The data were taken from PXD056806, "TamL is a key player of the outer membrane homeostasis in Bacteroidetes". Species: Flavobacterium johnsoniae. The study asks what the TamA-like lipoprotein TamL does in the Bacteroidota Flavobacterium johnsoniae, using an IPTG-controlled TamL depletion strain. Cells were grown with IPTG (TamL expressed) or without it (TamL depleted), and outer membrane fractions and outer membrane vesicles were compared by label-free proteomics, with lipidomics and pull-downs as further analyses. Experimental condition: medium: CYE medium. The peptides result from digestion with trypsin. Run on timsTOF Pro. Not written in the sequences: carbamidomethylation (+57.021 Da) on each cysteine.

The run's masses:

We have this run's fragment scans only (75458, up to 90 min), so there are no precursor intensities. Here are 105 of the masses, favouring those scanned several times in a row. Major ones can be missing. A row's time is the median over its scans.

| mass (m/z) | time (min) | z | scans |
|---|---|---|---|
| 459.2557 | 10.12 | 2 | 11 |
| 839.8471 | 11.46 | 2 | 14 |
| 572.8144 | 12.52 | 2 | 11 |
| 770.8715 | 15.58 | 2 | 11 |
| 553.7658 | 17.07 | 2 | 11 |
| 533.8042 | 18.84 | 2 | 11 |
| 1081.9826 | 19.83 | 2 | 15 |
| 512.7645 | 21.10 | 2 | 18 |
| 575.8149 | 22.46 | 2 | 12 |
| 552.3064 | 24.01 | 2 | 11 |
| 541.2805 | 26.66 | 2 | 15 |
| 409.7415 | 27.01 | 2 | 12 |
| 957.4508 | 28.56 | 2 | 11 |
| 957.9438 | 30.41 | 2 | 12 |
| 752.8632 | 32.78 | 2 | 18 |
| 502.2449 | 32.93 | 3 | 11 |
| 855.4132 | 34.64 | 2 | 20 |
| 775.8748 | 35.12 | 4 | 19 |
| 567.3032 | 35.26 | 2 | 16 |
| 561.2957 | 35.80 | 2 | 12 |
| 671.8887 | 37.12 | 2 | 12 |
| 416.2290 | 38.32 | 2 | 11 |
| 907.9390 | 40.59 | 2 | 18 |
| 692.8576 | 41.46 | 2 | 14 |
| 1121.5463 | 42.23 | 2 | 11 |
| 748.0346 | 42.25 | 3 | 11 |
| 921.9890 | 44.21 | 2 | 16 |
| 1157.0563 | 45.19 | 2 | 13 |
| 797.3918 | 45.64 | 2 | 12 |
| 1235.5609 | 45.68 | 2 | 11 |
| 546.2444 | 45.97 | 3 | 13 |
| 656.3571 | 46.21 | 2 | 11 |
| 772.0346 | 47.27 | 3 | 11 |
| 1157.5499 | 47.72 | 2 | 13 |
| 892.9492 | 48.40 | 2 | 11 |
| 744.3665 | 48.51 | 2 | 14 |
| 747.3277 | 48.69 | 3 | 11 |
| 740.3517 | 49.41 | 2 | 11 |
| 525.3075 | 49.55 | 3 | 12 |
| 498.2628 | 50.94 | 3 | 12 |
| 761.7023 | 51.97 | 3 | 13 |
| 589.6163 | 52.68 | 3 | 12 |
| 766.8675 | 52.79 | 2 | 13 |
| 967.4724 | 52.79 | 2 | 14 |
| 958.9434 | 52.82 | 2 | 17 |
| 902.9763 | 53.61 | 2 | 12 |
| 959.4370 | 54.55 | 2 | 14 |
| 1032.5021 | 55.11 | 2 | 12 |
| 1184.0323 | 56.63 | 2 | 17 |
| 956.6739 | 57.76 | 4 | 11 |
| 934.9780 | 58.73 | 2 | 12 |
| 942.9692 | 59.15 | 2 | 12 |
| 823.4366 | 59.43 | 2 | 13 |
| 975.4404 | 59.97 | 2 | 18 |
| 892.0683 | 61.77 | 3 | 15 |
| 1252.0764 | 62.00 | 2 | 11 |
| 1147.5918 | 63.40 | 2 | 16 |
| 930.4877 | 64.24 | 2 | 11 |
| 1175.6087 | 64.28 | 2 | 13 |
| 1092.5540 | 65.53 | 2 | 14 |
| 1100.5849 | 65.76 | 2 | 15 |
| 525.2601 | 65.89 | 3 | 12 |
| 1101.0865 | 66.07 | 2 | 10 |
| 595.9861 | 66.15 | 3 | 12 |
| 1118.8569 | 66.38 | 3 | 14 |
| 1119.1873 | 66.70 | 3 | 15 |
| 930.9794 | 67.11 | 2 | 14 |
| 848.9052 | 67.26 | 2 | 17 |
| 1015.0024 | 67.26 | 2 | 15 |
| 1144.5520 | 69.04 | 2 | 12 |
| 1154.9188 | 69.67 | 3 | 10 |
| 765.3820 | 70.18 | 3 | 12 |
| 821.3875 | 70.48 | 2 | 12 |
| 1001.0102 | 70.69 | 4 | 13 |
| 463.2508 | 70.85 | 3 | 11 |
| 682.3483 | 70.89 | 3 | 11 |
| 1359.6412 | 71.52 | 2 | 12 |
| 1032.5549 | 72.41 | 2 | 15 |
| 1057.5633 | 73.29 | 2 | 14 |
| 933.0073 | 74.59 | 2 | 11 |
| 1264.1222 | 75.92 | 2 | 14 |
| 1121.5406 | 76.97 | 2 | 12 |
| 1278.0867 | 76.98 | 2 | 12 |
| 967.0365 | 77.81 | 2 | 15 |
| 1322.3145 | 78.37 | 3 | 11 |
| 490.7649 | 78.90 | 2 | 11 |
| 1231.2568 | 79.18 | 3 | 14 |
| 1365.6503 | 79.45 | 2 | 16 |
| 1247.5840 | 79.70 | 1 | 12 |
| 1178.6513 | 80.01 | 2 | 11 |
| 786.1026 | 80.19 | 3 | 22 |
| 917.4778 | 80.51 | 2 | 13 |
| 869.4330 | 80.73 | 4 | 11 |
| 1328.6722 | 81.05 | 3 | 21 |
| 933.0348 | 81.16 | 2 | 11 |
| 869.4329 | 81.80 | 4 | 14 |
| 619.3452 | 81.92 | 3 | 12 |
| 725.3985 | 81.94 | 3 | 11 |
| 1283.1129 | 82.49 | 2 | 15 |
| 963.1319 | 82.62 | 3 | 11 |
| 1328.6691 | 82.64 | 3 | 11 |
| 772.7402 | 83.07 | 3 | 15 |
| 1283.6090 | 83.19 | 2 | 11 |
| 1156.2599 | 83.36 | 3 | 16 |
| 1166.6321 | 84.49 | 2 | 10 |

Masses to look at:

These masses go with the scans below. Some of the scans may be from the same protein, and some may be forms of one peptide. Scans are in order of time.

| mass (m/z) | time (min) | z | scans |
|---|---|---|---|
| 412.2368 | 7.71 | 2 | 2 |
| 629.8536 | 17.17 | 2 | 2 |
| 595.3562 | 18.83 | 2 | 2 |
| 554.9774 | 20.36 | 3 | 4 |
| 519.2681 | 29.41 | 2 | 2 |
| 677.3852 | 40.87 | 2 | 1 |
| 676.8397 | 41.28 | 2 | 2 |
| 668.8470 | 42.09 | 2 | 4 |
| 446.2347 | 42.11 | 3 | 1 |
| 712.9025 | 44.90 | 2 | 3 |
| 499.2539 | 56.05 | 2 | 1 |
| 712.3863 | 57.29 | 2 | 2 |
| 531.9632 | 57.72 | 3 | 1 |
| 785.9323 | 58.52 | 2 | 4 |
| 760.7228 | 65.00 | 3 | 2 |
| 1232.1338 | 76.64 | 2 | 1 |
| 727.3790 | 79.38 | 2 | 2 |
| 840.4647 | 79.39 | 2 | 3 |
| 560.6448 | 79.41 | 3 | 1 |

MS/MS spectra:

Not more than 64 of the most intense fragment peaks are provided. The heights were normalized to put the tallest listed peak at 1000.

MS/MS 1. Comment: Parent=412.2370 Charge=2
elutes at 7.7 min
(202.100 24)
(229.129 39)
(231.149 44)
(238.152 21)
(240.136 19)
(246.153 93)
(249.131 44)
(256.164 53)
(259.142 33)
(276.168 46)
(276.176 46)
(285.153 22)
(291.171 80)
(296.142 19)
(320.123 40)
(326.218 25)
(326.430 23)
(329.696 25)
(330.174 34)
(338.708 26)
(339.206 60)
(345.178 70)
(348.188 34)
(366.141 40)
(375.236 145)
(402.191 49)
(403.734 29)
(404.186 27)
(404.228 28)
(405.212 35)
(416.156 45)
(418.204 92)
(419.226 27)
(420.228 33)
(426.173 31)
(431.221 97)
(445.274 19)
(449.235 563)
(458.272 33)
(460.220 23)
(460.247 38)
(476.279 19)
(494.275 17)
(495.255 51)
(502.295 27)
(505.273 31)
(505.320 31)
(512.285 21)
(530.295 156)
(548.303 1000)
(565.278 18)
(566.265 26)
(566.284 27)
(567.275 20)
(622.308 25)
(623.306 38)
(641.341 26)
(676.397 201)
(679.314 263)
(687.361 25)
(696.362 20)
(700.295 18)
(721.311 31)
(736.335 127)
Annotation:
- b2-NH3, 259.142
- b2, 276.168
- y3, 291.171
- y7-H2O++, 329.696
- y4-H2O, 330.174
- y7++, 338.708
- int VTGS, 345.178
- y4, 348.188
- b3, 375.236
- y5-H2O, 431.221
- y5, 449.235
- b4-H2O, 458.272
- b4, 476.279
- y6-H2O, 530.295
- y6, 548.303
- y7, 676.397
Possible peptides: {"FKVTGSGK": "near certain, 99%"}

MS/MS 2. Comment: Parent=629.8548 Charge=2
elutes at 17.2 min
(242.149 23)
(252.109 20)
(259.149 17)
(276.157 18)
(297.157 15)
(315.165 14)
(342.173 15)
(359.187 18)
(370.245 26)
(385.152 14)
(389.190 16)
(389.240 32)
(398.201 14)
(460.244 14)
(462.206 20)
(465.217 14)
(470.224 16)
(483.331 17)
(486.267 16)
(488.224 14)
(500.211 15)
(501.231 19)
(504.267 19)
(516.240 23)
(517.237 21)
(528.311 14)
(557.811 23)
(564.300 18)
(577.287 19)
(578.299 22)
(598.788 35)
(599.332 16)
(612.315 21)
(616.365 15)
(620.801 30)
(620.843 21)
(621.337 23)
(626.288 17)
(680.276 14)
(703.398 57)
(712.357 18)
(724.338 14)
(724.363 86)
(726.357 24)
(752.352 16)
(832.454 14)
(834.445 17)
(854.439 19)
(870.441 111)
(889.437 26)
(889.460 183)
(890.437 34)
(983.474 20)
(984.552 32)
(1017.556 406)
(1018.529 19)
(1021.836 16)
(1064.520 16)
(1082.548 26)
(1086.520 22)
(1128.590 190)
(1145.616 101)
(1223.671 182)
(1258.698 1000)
Annotation:
- b2, 242.149
- y2, 276.157
- int KGE-H2O, 297.157
- int KGE, 315.165
- b3, 370.245
- y3, 389.240
- y5, 616.365
- parent-H2O++, 620.843
- parent-NH3++, 621.337
- y6, 703.398
- y8, 889.460
- y9, 1017.556
- y10-NH3, 1128.590
- y10, 1145.616
- parent, 1258.698
Possible peptides: {"LQKGESNILEK": "near certain, 99%"}

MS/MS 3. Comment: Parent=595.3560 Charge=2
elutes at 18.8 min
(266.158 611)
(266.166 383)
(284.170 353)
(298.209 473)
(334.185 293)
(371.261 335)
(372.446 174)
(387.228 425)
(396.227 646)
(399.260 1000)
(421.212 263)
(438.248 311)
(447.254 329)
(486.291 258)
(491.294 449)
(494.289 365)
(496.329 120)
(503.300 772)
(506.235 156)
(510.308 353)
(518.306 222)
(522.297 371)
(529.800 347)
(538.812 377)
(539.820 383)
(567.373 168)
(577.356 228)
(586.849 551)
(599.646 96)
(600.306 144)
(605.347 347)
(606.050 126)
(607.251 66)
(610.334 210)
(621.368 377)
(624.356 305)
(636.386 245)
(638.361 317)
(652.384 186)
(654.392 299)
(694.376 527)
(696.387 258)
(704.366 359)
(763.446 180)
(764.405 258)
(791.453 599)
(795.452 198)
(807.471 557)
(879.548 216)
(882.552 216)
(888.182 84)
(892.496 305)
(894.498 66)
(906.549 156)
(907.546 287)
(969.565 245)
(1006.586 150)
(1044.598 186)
Annotation:
- y2-H2O, 266.158
- y2, 284.170
- b3, 298.209
- a4, 371.261
- y7-H2O++, 387.228
- y7++, 396.227
- b4, 399.260
- y8-NH3++, 438.248
- y9-H2O++, 494.289
- y4, 496.329
- y9++, 503.300
- b5-H2O, 518.306
- b10++, 522.297
- y10-H2O++, 529.800
- y10++, 538.812
- parent-NH3++, 586.849
- b6-H2O, 605.347
- y6-H2O, 636.386
- y6, 654.392
- b7, 694.376
- y7, 791.453
- b8, 807.471
- y8, 892.496
- b9, 906.549
Possible peptides: {"LALTHSALVHK": "near certain, 99%"}

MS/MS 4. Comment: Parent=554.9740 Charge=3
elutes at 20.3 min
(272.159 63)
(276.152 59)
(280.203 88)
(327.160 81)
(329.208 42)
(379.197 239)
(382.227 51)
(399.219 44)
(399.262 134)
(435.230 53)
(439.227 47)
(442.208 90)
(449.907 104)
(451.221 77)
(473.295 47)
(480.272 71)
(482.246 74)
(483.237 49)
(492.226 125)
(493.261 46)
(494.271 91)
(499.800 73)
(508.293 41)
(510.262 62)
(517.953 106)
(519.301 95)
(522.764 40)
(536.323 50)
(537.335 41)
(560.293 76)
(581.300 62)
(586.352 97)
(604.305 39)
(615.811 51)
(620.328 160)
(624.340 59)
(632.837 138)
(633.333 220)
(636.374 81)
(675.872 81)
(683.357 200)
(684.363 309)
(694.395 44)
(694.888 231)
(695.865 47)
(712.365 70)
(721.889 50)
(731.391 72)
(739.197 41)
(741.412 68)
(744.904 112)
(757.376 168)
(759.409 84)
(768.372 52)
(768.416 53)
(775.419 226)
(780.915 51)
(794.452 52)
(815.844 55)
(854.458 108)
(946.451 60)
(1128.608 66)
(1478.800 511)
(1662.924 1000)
Against scan 3, the neutral mass is about 473.20 Da heavier. Shared peaks include that scan's b4. Moved by the same mass, divided by the ion's charge: scan 3's y2 to 757.376 (y6 here), y7++ to 632.837 (y11++ here), y10++ to 775.419 (y14++ here).
Annotation:
- int SAL, 272.159
- y2, 276.152
- b3-H2O, 280.203
- y6++, 379.197
- b4, 399.262
- y4, 492.226
- b5, 536.323
- b11++, 586.352
- y5, 620.328
- y11++, 632.837
- y12++, 683.357
- b7, 694.395
- y13-NH3++, 731.391
- y6, 757.376
- y14++, 775.419
- y13, 1478.800
- parent, 1662.924
Possible peptides: {"LALTHSALVHKTDEK": "near certain, 99%"}

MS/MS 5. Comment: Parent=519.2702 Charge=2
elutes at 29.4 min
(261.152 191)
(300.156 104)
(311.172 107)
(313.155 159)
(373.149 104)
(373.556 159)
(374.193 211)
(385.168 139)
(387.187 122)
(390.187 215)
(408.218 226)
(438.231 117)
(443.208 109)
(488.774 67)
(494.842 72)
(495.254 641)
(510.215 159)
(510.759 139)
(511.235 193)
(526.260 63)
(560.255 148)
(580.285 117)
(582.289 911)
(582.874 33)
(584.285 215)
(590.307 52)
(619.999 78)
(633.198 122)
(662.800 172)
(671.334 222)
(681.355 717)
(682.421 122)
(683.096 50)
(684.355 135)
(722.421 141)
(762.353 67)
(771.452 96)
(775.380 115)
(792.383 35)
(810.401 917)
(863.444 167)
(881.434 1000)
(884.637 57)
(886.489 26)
Annotation:
- y3, 261.152
- int VAE, 300.156
- int AEVS, 387.187
- y4, 408.218
- b5-H2O, 438.231
- y5, 495.254
- parent-NH3++, 510.759
- y6, 582.289
- y7, 681.355
- y8-H2O, 792.383
- y8, 810.401
- y9, 881.434
Possible peptides: {"GVAEVSSFGGK": "near certain, 99%"}

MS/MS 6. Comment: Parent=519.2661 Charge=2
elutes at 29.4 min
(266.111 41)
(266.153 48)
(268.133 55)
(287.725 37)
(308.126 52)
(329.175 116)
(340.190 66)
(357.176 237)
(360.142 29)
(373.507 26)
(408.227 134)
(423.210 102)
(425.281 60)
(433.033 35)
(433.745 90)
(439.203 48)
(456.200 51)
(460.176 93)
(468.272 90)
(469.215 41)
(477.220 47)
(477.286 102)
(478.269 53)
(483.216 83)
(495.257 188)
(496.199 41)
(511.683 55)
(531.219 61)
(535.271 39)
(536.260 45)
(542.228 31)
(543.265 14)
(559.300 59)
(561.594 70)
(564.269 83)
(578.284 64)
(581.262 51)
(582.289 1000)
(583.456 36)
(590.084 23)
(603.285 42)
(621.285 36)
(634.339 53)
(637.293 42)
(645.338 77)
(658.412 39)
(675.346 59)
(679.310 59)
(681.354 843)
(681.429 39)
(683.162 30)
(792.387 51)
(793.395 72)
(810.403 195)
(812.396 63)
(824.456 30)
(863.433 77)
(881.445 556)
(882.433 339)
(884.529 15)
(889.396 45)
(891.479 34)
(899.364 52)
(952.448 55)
The same precursor as scan 5 and at about the same time. The peaks in common include scan 5's y4, y5, y6, y7, y8 and y9.
Annotation:
- b4, 357.176
- y4, 408.227
- y5, 495.257
- y6-H2O, 564.269
- y6, 582.289
- y7, 681.354
- y8-H2O, 792.387
- y8, 810.403
- y9-H2O, 863.433
- y9, 881.445
Possible peptides: {"GVAEVSSFGGK": "near certain, 99%"}

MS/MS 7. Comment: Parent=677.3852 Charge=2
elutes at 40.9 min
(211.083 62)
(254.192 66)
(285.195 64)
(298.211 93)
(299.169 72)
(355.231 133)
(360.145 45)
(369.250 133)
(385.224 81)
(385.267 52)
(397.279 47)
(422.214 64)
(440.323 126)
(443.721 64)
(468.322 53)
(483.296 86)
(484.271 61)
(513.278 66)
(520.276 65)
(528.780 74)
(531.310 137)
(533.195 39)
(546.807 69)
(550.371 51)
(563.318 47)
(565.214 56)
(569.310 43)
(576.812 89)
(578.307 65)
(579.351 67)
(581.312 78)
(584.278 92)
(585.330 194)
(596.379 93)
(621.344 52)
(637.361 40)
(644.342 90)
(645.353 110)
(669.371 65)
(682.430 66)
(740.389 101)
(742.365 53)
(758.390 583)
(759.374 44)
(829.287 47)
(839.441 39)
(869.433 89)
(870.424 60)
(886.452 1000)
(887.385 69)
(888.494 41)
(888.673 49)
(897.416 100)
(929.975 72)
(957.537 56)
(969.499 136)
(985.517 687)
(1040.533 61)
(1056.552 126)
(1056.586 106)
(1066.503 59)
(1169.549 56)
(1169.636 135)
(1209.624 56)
Annotation:
- b3, 298.211
- int AVQ, 299.169
- int ALAV, 355.231
- b4, 369.250
- y3-NH3, 385.224
- a5, 440.323
- y7++, 443.721
- b5, 468.322
- y4-NH3, 513.278
- y9-NH3++, 520.276
- y9++, 528.780
- y10-NH3++, 576.812
- b6-NH3, 579.351
- y10++, 585.330
- b6, 596.379
- y5, 644.342
- y6, 758.390
- y7-NH3, 869.433
- y7, 886.452
- y8, 985.517
- y9, 1056.552
- y10, 1169.636
Possible peptides: {"IALAVQNNQNLR": "near certain, 99%"}

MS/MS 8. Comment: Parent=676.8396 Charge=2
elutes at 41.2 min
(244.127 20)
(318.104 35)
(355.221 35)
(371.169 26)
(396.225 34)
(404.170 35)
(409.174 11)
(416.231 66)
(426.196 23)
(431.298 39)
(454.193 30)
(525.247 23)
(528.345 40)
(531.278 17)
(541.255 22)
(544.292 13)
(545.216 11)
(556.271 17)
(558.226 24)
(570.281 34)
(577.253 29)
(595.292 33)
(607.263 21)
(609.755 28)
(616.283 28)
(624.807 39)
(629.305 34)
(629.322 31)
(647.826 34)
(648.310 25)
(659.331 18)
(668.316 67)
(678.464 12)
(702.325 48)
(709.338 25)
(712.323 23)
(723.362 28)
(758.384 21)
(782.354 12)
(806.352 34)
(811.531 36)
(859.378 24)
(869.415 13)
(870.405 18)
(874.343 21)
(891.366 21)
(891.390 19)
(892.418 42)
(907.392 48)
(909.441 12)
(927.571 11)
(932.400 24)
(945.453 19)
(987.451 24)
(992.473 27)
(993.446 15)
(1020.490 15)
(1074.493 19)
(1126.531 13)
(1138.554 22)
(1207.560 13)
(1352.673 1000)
Annotation: nothing assigned
Possible peptides: none found

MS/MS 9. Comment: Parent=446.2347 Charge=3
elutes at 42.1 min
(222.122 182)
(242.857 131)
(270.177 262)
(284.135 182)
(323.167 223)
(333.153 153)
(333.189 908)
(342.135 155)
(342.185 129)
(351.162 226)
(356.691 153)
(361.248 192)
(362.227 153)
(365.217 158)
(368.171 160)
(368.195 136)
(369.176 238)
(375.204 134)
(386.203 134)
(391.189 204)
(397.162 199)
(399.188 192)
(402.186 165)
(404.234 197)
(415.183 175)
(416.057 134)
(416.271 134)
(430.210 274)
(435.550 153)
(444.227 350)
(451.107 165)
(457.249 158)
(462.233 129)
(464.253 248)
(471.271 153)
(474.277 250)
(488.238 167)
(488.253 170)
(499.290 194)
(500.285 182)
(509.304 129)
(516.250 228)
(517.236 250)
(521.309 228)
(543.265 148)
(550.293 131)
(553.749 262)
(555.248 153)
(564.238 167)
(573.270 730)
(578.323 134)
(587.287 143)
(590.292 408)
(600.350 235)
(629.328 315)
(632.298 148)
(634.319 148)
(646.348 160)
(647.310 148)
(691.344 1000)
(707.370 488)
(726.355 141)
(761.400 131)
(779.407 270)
Annotation:
- y2, 333.189
- b3-H2O, 368.195
- b3-NH3, 369.176
- b3, 386.203
- y3-H2O, 444.227
- y3, 462.233
- b4, 499.290
- y4-NH3, 573.270
- b9-NH3++, 587.287
- y4, 590.292
- b5-NH3, 629.328
- b5, 646.348
- y5, 691.344
Possible peptides: {"QKELFTQEWK": "near certain, 99%"}

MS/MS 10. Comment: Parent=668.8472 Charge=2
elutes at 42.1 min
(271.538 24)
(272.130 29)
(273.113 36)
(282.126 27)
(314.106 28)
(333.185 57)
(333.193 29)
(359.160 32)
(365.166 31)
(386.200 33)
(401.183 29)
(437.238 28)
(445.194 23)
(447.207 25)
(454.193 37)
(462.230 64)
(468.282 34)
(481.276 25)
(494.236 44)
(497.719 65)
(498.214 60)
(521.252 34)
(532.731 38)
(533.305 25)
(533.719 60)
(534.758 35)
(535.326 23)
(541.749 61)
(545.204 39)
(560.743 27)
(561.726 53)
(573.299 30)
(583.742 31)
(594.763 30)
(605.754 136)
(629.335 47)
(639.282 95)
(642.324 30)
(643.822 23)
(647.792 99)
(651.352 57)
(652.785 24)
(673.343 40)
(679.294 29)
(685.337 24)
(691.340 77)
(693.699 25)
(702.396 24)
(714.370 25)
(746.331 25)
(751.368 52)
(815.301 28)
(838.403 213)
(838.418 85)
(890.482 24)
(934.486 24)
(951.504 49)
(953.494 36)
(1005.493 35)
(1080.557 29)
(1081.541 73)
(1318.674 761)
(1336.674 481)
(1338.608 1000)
Same neutral mass as scan 9, in a different charge state and at about the same time. The peaks in common include scan 9's b3, y2, y3 and y5.
Annotation:
- y2, 333.193
- b3, 386.200
- y3, 462.230
- b4-H2O, 481.276
- b8-NH3++, 494.236
- b5-NH3, 629.335
- y5-H2O, 673.343
- y5, 691.340
- y6, 838.403
- y7, 951.504
- y8, 1080.557
Possible peptides: {"QKELFTQEWK": "very likely, 90%"}

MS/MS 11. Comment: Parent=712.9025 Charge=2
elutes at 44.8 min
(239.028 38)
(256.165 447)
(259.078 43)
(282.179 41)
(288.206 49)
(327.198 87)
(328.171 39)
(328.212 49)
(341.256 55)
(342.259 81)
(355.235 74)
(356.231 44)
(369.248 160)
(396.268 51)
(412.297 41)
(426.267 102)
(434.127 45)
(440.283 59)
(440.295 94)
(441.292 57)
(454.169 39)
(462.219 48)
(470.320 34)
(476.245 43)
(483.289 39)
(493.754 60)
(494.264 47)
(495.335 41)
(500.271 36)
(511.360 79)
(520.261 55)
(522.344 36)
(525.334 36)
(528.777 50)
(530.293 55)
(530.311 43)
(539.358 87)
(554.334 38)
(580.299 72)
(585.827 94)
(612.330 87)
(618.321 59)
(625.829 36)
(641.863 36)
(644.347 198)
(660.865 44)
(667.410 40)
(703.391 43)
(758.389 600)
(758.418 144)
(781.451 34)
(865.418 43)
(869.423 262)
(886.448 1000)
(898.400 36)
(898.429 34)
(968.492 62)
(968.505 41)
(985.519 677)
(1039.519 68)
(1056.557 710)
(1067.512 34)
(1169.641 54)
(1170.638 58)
Compared with scan 7, this peptide measures about 71.03 Da heavier. Recurring here: that scan's y5, y6, y7, y8, y9, y9++ and y10. Moved by the same mass: scan 7's b3 to 369.248 (b4 here), b4 to 440.283 (b5 here), b5 to 539.358 (b6 here), b6 to 667.410 (b7 here).
Annotation:
- b3, 256.165
- y2, 288.206
- a4, 341.256
- int ALAV, 355.235
- b4, 369.248
- b5, 440.283
- a6, 511.360
- y9-NH3++, 520.261
- y9++, 528.777
- y4, 530.311
- b6, 539.358
- y11-NH3++, 612.330
- y5, 644.347
- b7, 667.410
- y6, 758.389
- b8, 781.451
- y7-NH3, 869.423
- y7, 886.448
- y8-NH3, 968.492
- y8, 985.519
- y9-NH3, 1039.519
- y9, 1056.557
- y10, 1169.641
- y10 iso1, 1170.638
Possible peptides: {"AIALAVQNNQNLR": "near certain, 99%"}

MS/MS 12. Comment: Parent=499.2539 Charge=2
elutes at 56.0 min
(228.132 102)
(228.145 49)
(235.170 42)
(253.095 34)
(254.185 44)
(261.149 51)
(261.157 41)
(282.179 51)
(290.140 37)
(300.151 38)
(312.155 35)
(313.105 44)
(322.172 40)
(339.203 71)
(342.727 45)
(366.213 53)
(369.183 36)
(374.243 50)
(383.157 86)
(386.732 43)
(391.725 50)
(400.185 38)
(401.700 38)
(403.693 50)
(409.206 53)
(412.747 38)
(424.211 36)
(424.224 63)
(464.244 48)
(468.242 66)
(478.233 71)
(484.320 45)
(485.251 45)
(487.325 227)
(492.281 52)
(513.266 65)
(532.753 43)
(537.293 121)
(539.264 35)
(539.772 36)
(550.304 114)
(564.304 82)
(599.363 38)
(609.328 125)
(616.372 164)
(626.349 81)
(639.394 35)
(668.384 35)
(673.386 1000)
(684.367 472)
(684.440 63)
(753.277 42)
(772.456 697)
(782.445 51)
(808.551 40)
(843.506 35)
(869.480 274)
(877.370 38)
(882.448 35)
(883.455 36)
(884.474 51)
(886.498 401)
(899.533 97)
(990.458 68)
Annotation: nothing assigned
Possible peptides: no reliable match

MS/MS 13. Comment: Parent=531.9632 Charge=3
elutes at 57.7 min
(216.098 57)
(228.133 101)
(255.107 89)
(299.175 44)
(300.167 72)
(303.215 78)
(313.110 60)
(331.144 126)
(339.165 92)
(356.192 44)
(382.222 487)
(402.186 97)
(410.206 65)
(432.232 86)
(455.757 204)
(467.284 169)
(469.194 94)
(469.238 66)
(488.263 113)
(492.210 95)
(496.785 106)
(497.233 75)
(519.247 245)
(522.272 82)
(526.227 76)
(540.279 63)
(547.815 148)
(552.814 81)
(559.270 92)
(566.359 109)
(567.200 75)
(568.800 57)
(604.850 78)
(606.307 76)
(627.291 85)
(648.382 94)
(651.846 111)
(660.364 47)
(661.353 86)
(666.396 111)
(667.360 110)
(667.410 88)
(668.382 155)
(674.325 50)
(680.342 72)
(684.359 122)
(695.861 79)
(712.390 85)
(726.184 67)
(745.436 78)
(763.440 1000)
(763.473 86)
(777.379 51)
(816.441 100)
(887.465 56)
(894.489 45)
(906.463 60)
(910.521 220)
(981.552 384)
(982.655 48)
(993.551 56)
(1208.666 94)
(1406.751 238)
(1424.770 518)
Annotation:
- int SQ, 216.098
- int NI, 228.133
- y2, 303.215
- int QNI, 356.192
- y6++, 382.222
- y7++, 455.757
- y9++, 547.815
- y10++, 604.850
- y5-H2O, 648.382
- y11-NH3++, 660.364
- y5, 666.396
- b7, 684.359
- y12++, 712.390
- y6-H2O, 745.436
- y6, 763.440
- y7, 910.521
- y8, 981.552
- y10, 1208.666
- y12-NH3, 1406.751
Possible peptides: {"GISQNIAFPTVYKR": "near certain, 99%"}

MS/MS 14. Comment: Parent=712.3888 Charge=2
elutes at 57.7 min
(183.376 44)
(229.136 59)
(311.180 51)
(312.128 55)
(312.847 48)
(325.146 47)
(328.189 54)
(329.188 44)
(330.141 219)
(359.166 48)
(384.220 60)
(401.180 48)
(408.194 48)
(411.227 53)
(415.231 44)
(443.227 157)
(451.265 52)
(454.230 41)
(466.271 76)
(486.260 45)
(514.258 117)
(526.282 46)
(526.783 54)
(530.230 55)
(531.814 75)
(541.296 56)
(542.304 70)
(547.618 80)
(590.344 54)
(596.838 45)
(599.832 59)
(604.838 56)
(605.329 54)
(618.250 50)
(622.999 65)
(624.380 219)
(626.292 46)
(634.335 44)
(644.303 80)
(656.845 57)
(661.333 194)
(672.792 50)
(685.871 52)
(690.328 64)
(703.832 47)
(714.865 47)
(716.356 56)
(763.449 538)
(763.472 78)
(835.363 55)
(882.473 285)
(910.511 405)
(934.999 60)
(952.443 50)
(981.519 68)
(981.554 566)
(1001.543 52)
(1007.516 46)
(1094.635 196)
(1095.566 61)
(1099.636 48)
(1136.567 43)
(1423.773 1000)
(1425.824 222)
Compared with scan 13, the neutral mass is about 170.10 Da lighter. Recurring here: scan 13's y6, y7, y8 and y10++. Moved by the same mass: that scan's b7 to 514.258 (b5 here).
Annotation:
- b3-H2O, 312.128
- b3, 330.141
- a4, 415.231
- b4, 443.227
- y3, 466.271
- b5, 514.258
- y10++, 604.838
- b6-NH3, 644.303
- b6, 661.333
- y6, 763.449
- y7, 910.511
- y8, 981.554
- y9, 1094.635
- parent, 1423.773
Possible peptides: {"SQNIAFPTVYKR": "near certain, 99%"}

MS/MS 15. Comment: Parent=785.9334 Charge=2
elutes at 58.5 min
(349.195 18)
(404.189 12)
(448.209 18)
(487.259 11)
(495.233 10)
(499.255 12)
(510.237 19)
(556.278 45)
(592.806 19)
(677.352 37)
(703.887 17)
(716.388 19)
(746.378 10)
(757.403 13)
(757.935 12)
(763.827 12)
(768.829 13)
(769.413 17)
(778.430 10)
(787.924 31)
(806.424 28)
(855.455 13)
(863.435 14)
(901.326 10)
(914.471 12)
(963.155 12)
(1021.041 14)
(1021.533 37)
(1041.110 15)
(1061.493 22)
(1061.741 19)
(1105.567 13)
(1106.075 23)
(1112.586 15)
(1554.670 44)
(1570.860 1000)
Annotation:
- b5, 556.278
- b12++, 677.352
- y6, 716.388
- y13++, 757.403
- b8, 855.455
Possible peptides: {"GRDVQSIVQELQAK": "very likely, 90%"}

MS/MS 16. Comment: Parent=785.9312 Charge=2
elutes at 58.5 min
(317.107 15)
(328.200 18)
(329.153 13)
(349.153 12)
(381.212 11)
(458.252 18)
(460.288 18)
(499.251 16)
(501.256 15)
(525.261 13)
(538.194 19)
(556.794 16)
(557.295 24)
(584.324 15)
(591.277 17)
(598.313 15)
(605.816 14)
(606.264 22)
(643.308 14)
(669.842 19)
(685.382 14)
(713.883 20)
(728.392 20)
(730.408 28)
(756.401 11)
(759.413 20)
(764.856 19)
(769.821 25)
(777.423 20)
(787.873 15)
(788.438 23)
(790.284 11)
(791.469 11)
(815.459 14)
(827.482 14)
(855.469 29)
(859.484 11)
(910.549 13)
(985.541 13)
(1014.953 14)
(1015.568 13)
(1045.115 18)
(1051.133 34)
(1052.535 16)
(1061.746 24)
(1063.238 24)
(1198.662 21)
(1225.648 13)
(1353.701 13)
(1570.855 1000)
Annotation:
- b3, 329.153
- b10++, 556.794
- b6, 643.308
- b7, 756.401
- parent-NH3++, 777.423
- y7, 815.459
- b8, 855.469
- y8-H2O, 910.549
- y9, 1015.568
- b11, 1225.648
- b12, 1353.701
- parent, 1570.855
Possible peptides: {"GRDVQSIVQELQAK": "very likely, 90%"}

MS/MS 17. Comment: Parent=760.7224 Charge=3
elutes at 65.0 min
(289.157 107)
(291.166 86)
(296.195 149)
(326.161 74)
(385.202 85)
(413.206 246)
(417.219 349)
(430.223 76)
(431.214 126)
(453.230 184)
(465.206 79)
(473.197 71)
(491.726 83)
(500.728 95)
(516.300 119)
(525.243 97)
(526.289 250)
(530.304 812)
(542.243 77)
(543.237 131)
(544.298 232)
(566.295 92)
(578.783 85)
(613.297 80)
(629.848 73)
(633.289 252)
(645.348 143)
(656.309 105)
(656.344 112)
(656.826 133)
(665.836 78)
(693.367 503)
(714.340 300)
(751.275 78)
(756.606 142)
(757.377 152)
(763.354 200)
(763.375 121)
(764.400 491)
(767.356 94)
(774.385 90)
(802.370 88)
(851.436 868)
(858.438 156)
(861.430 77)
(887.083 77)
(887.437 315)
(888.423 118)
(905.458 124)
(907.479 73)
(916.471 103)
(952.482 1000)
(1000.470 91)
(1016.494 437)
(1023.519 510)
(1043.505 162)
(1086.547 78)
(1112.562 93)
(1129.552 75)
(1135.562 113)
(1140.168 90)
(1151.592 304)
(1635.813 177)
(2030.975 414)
Annotation:
- y2, 289.157
- b4-H2O, 413.206
- y3, 417.219
- b4, 431.214
- int TENQ, 473.197
- a5, 516.300
- b5-H2O, 526.289
- y4, 530.304
- b5, 544.298
- b6, 645.348
- y5, 693.367
- y6, 764.400
- b7, 774.385
- y7, 851.436
- b8, 888.423
- y16-H2O++, 916.471
- y8, 952.482
- b9, 1016.494
- y9, 1023.519
- b10-NH3, 1112.562
- y10, 1151.592
- y14, 1635.813
Possible peptides: {"ITESITENQLQATSAYLQNR": "near certain, 99%"}

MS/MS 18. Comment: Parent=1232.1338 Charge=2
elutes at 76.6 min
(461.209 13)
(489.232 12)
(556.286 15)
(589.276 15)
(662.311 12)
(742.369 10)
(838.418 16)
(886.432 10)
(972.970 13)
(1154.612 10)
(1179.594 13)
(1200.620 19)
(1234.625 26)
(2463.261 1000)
Annotation:
- b4, 556.286
- y5, 589.276
- b5, 742.369
- b6-NH3, 838.418
- parent, 2463.261
Possible peptides: {"LQWQWLLNSDTVYKVESPEK": "toss-up, 60%"}

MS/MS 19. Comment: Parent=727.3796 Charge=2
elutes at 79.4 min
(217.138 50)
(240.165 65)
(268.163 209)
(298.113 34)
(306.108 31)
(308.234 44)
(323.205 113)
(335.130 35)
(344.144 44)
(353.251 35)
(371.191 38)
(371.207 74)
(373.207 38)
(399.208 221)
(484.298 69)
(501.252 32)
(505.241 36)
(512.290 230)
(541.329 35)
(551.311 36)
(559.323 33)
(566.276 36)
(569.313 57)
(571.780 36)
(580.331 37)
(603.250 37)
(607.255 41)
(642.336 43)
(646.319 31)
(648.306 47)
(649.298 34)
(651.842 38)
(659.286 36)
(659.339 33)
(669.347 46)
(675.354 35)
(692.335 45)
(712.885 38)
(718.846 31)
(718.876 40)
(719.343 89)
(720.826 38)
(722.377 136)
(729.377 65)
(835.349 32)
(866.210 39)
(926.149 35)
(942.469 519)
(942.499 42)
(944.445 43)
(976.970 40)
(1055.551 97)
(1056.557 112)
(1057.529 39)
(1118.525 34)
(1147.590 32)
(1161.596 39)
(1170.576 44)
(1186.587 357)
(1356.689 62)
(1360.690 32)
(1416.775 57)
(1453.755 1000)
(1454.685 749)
Annotation:
- b3, 268.163
- b4, 399.208
- a5, 484.298
- int YNLN, 505.241
- b5, 512.290
- b6-H2O, 551.311
- b6, 569.313
- parent-NH3++, 718.876
- y6, 722.377
- y8, 942.469
- y9, 1055.551
- y9 iso1, 1056.557
- y10, 1186.587
- y12, 1356.689
- parent, 1453.755
Possible peptides: {"PGLMIGYNLNSFK": "near certain, 99%"}

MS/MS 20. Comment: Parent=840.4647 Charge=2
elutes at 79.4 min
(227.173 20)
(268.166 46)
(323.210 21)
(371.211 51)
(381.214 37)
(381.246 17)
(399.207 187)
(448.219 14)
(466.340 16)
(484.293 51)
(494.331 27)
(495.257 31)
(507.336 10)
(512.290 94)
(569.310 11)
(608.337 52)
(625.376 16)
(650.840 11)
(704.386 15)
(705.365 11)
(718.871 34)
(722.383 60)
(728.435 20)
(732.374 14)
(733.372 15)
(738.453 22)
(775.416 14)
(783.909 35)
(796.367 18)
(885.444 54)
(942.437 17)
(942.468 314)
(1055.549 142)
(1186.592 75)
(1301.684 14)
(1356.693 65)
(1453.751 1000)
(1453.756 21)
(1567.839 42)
Relative to scan 19, this peptide measures about 226.17 Da heavier. Recurring here: scan 19's y6, y8, y9, y10 and y12. Moved by the same mass: scan 19's b3 to 494.331 (b5 here), b4 to 625.376 (b6 here), b5 to 738.453 (b7 here).
Annotation:
- b2, 227.173
- int LPG, 268.166
- y3, 381.214
- b4, 381.246
- int PGLM, 399.207
- int IGYN, 448.219
- a5, 466.340
- b5, 494.331
- y4, 495.257
- int PGLMI, 512.290
- int PGLMIG, 569.310
- y5, 608.337
- b6, 625.376
- y6-NH3, 705.365
- y13-NH3++, 718.871
- y6, 722.383
- b7, 738.453
- y14-NH3++, 775.416
- y14++, 783.909
- y7, 885.444
- y8, 942.468
- y9, 1055.549
- y10, 1186.592
- y12, 1356.693
- y13, 1453.751
Possible peptides: {"LLPGLMIGYNLNSFK": "near certain, 99%"}

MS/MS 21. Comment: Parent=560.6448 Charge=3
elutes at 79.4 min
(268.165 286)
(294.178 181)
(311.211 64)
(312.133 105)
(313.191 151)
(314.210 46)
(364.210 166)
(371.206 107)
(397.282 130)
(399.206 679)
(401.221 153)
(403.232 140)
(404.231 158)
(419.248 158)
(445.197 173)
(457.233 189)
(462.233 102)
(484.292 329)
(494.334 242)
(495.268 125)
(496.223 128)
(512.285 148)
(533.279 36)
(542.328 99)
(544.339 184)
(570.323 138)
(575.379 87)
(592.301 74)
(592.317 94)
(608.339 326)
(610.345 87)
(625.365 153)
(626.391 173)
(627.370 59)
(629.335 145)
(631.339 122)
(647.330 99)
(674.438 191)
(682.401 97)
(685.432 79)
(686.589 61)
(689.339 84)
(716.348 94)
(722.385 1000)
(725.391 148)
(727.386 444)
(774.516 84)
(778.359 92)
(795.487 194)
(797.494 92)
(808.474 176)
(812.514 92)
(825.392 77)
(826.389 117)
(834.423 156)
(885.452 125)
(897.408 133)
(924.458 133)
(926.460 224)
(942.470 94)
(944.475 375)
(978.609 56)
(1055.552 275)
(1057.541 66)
Same neutral mass as scan 20, at another charge and at about the same time. Shared peaks include that scan's b5, b6, y5, y6, y7, y8 and y9.
Annotation:
- int LPG, 268.165
- y2, 294.178
- int PGLM, 399.206
- int LNSF, 462.233
- b5, 494.334
- y5, 608.339
- b6, 625.365
- y6, 722.385
- y13++, 727.386
- b8, 795.487
- y7, 885.452
- y8-H2O, 924.458
- y8, 942.470
- y9, 1055.552
Possible peptides: {"LLPGLMIGYNLNSFK": "near certain, 99%"}

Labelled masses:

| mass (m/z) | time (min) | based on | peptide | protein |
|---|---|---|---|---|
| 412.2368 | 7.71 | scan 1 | FKVTGSGK | rpmI |
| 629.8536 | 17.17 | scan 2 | LQKGESNILEK | Cobalt-zinc-cadmium resistance protein CzcA (A0A1M6Y2J2) |
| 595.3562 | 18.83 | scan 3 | LALTHSALVHK | rpmI |
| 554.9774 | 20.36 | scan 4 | LALTHSALVHKTDEK | rpmI |
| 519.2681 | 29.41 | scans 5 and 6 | GVAEVSSFGGK | Cobalt-zinc-cadmium resistance protein CzcA (A0A1M6Y2J2) |
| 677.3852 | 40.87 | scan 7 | IALAVQNNQNLR | Cobalt-zinc-cadmium resistance protein CzcA (A0A1M6Y2J2) |
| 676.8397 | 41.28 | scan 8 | unassigned | - |
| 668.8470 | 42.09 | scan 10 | QKELFTQEWK | Cobalt-zinc-cadmium resistance protein CzcA (A0A1M6Y2J2) |
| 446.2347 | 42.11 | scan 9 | QKELFTQEWK | Cobalt-zinc-cadmium resistance protein CzcA (A0A1M6Y2J2) |
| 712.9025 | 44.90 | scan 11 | AIALAVQNNQNLR | Cobalt-zinc-cadmium resistance protein CzcA (A0A1M6Y2J2) |
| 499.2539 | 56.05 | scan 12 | unassigned | - |
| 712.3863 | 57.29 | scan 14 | SQNIAFPTVYKR | Cobalt-zinc-cadmium resistance protein CzcA (A0A1M6Y2J2) |
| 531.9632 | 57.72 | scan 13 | GISQNIAFPTVYKR | Cobalt-zinc-cadmium resistance protein CzcA (A0A1M6Y2J2) |
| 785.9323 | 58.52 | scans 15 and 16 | GRDVQSIVQELQAK | Cobalt-zinc-cadmium resistance protein CzcA (A0A1M6Y2J2) |
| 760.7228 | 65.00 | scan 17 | ITESITENQLQATSAYLQNR | Cobalt-zinc-cadmium resistance protein CzcA (A0A1M6Y2J2) |
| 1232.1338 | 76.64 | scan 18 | LQWQWLLNSDTVYKVESPEK (uncertain) | Cobalt-zinc-cadmium resistance protein CzcA (A0A1M6Y2J2), if the peptide is right |
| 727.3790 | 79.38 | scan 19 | PGLMIGYNLNSFK | Cobalt-zinc-cadmium resistance protein CzcA (A0A1M6Y2J2) |
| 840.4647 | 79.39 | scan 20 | LLPGLMIGYNLNSFK | Cobalt-zinc-cadmium resistance protein CzcA (A0A1M6Y2J2) |
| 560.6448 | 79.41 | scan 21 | LLPGLMIGYNLNSFK | Cobalt-zinc-cadmium resistance protein CzcA (A0A1M6Y2J2) |

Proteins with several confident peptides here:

- Scans 1, 3 and 4: 3 peptides of Large ribosomal subunit protein bL35 (rpmI, A5FP03). These scans cover residues 14-21 and 42-56 of its 65 residues.
- Scans 2, 5, 6, 7, 9, 10, 11, 13, 14, 15, 16, 17, 19, 20 and 21: 11 peptides of Cobalt-zinc-cadmium resistance protein CzcA (SAMN05444388_1253, A0A1M6Y2J2). These scans cover residues 177-187, 836-849, 1075-1087, 1128-1151, 1203-1213, 1294-1308 and 1348-1367 of its 1446 residues. Scan 18 may belong here too.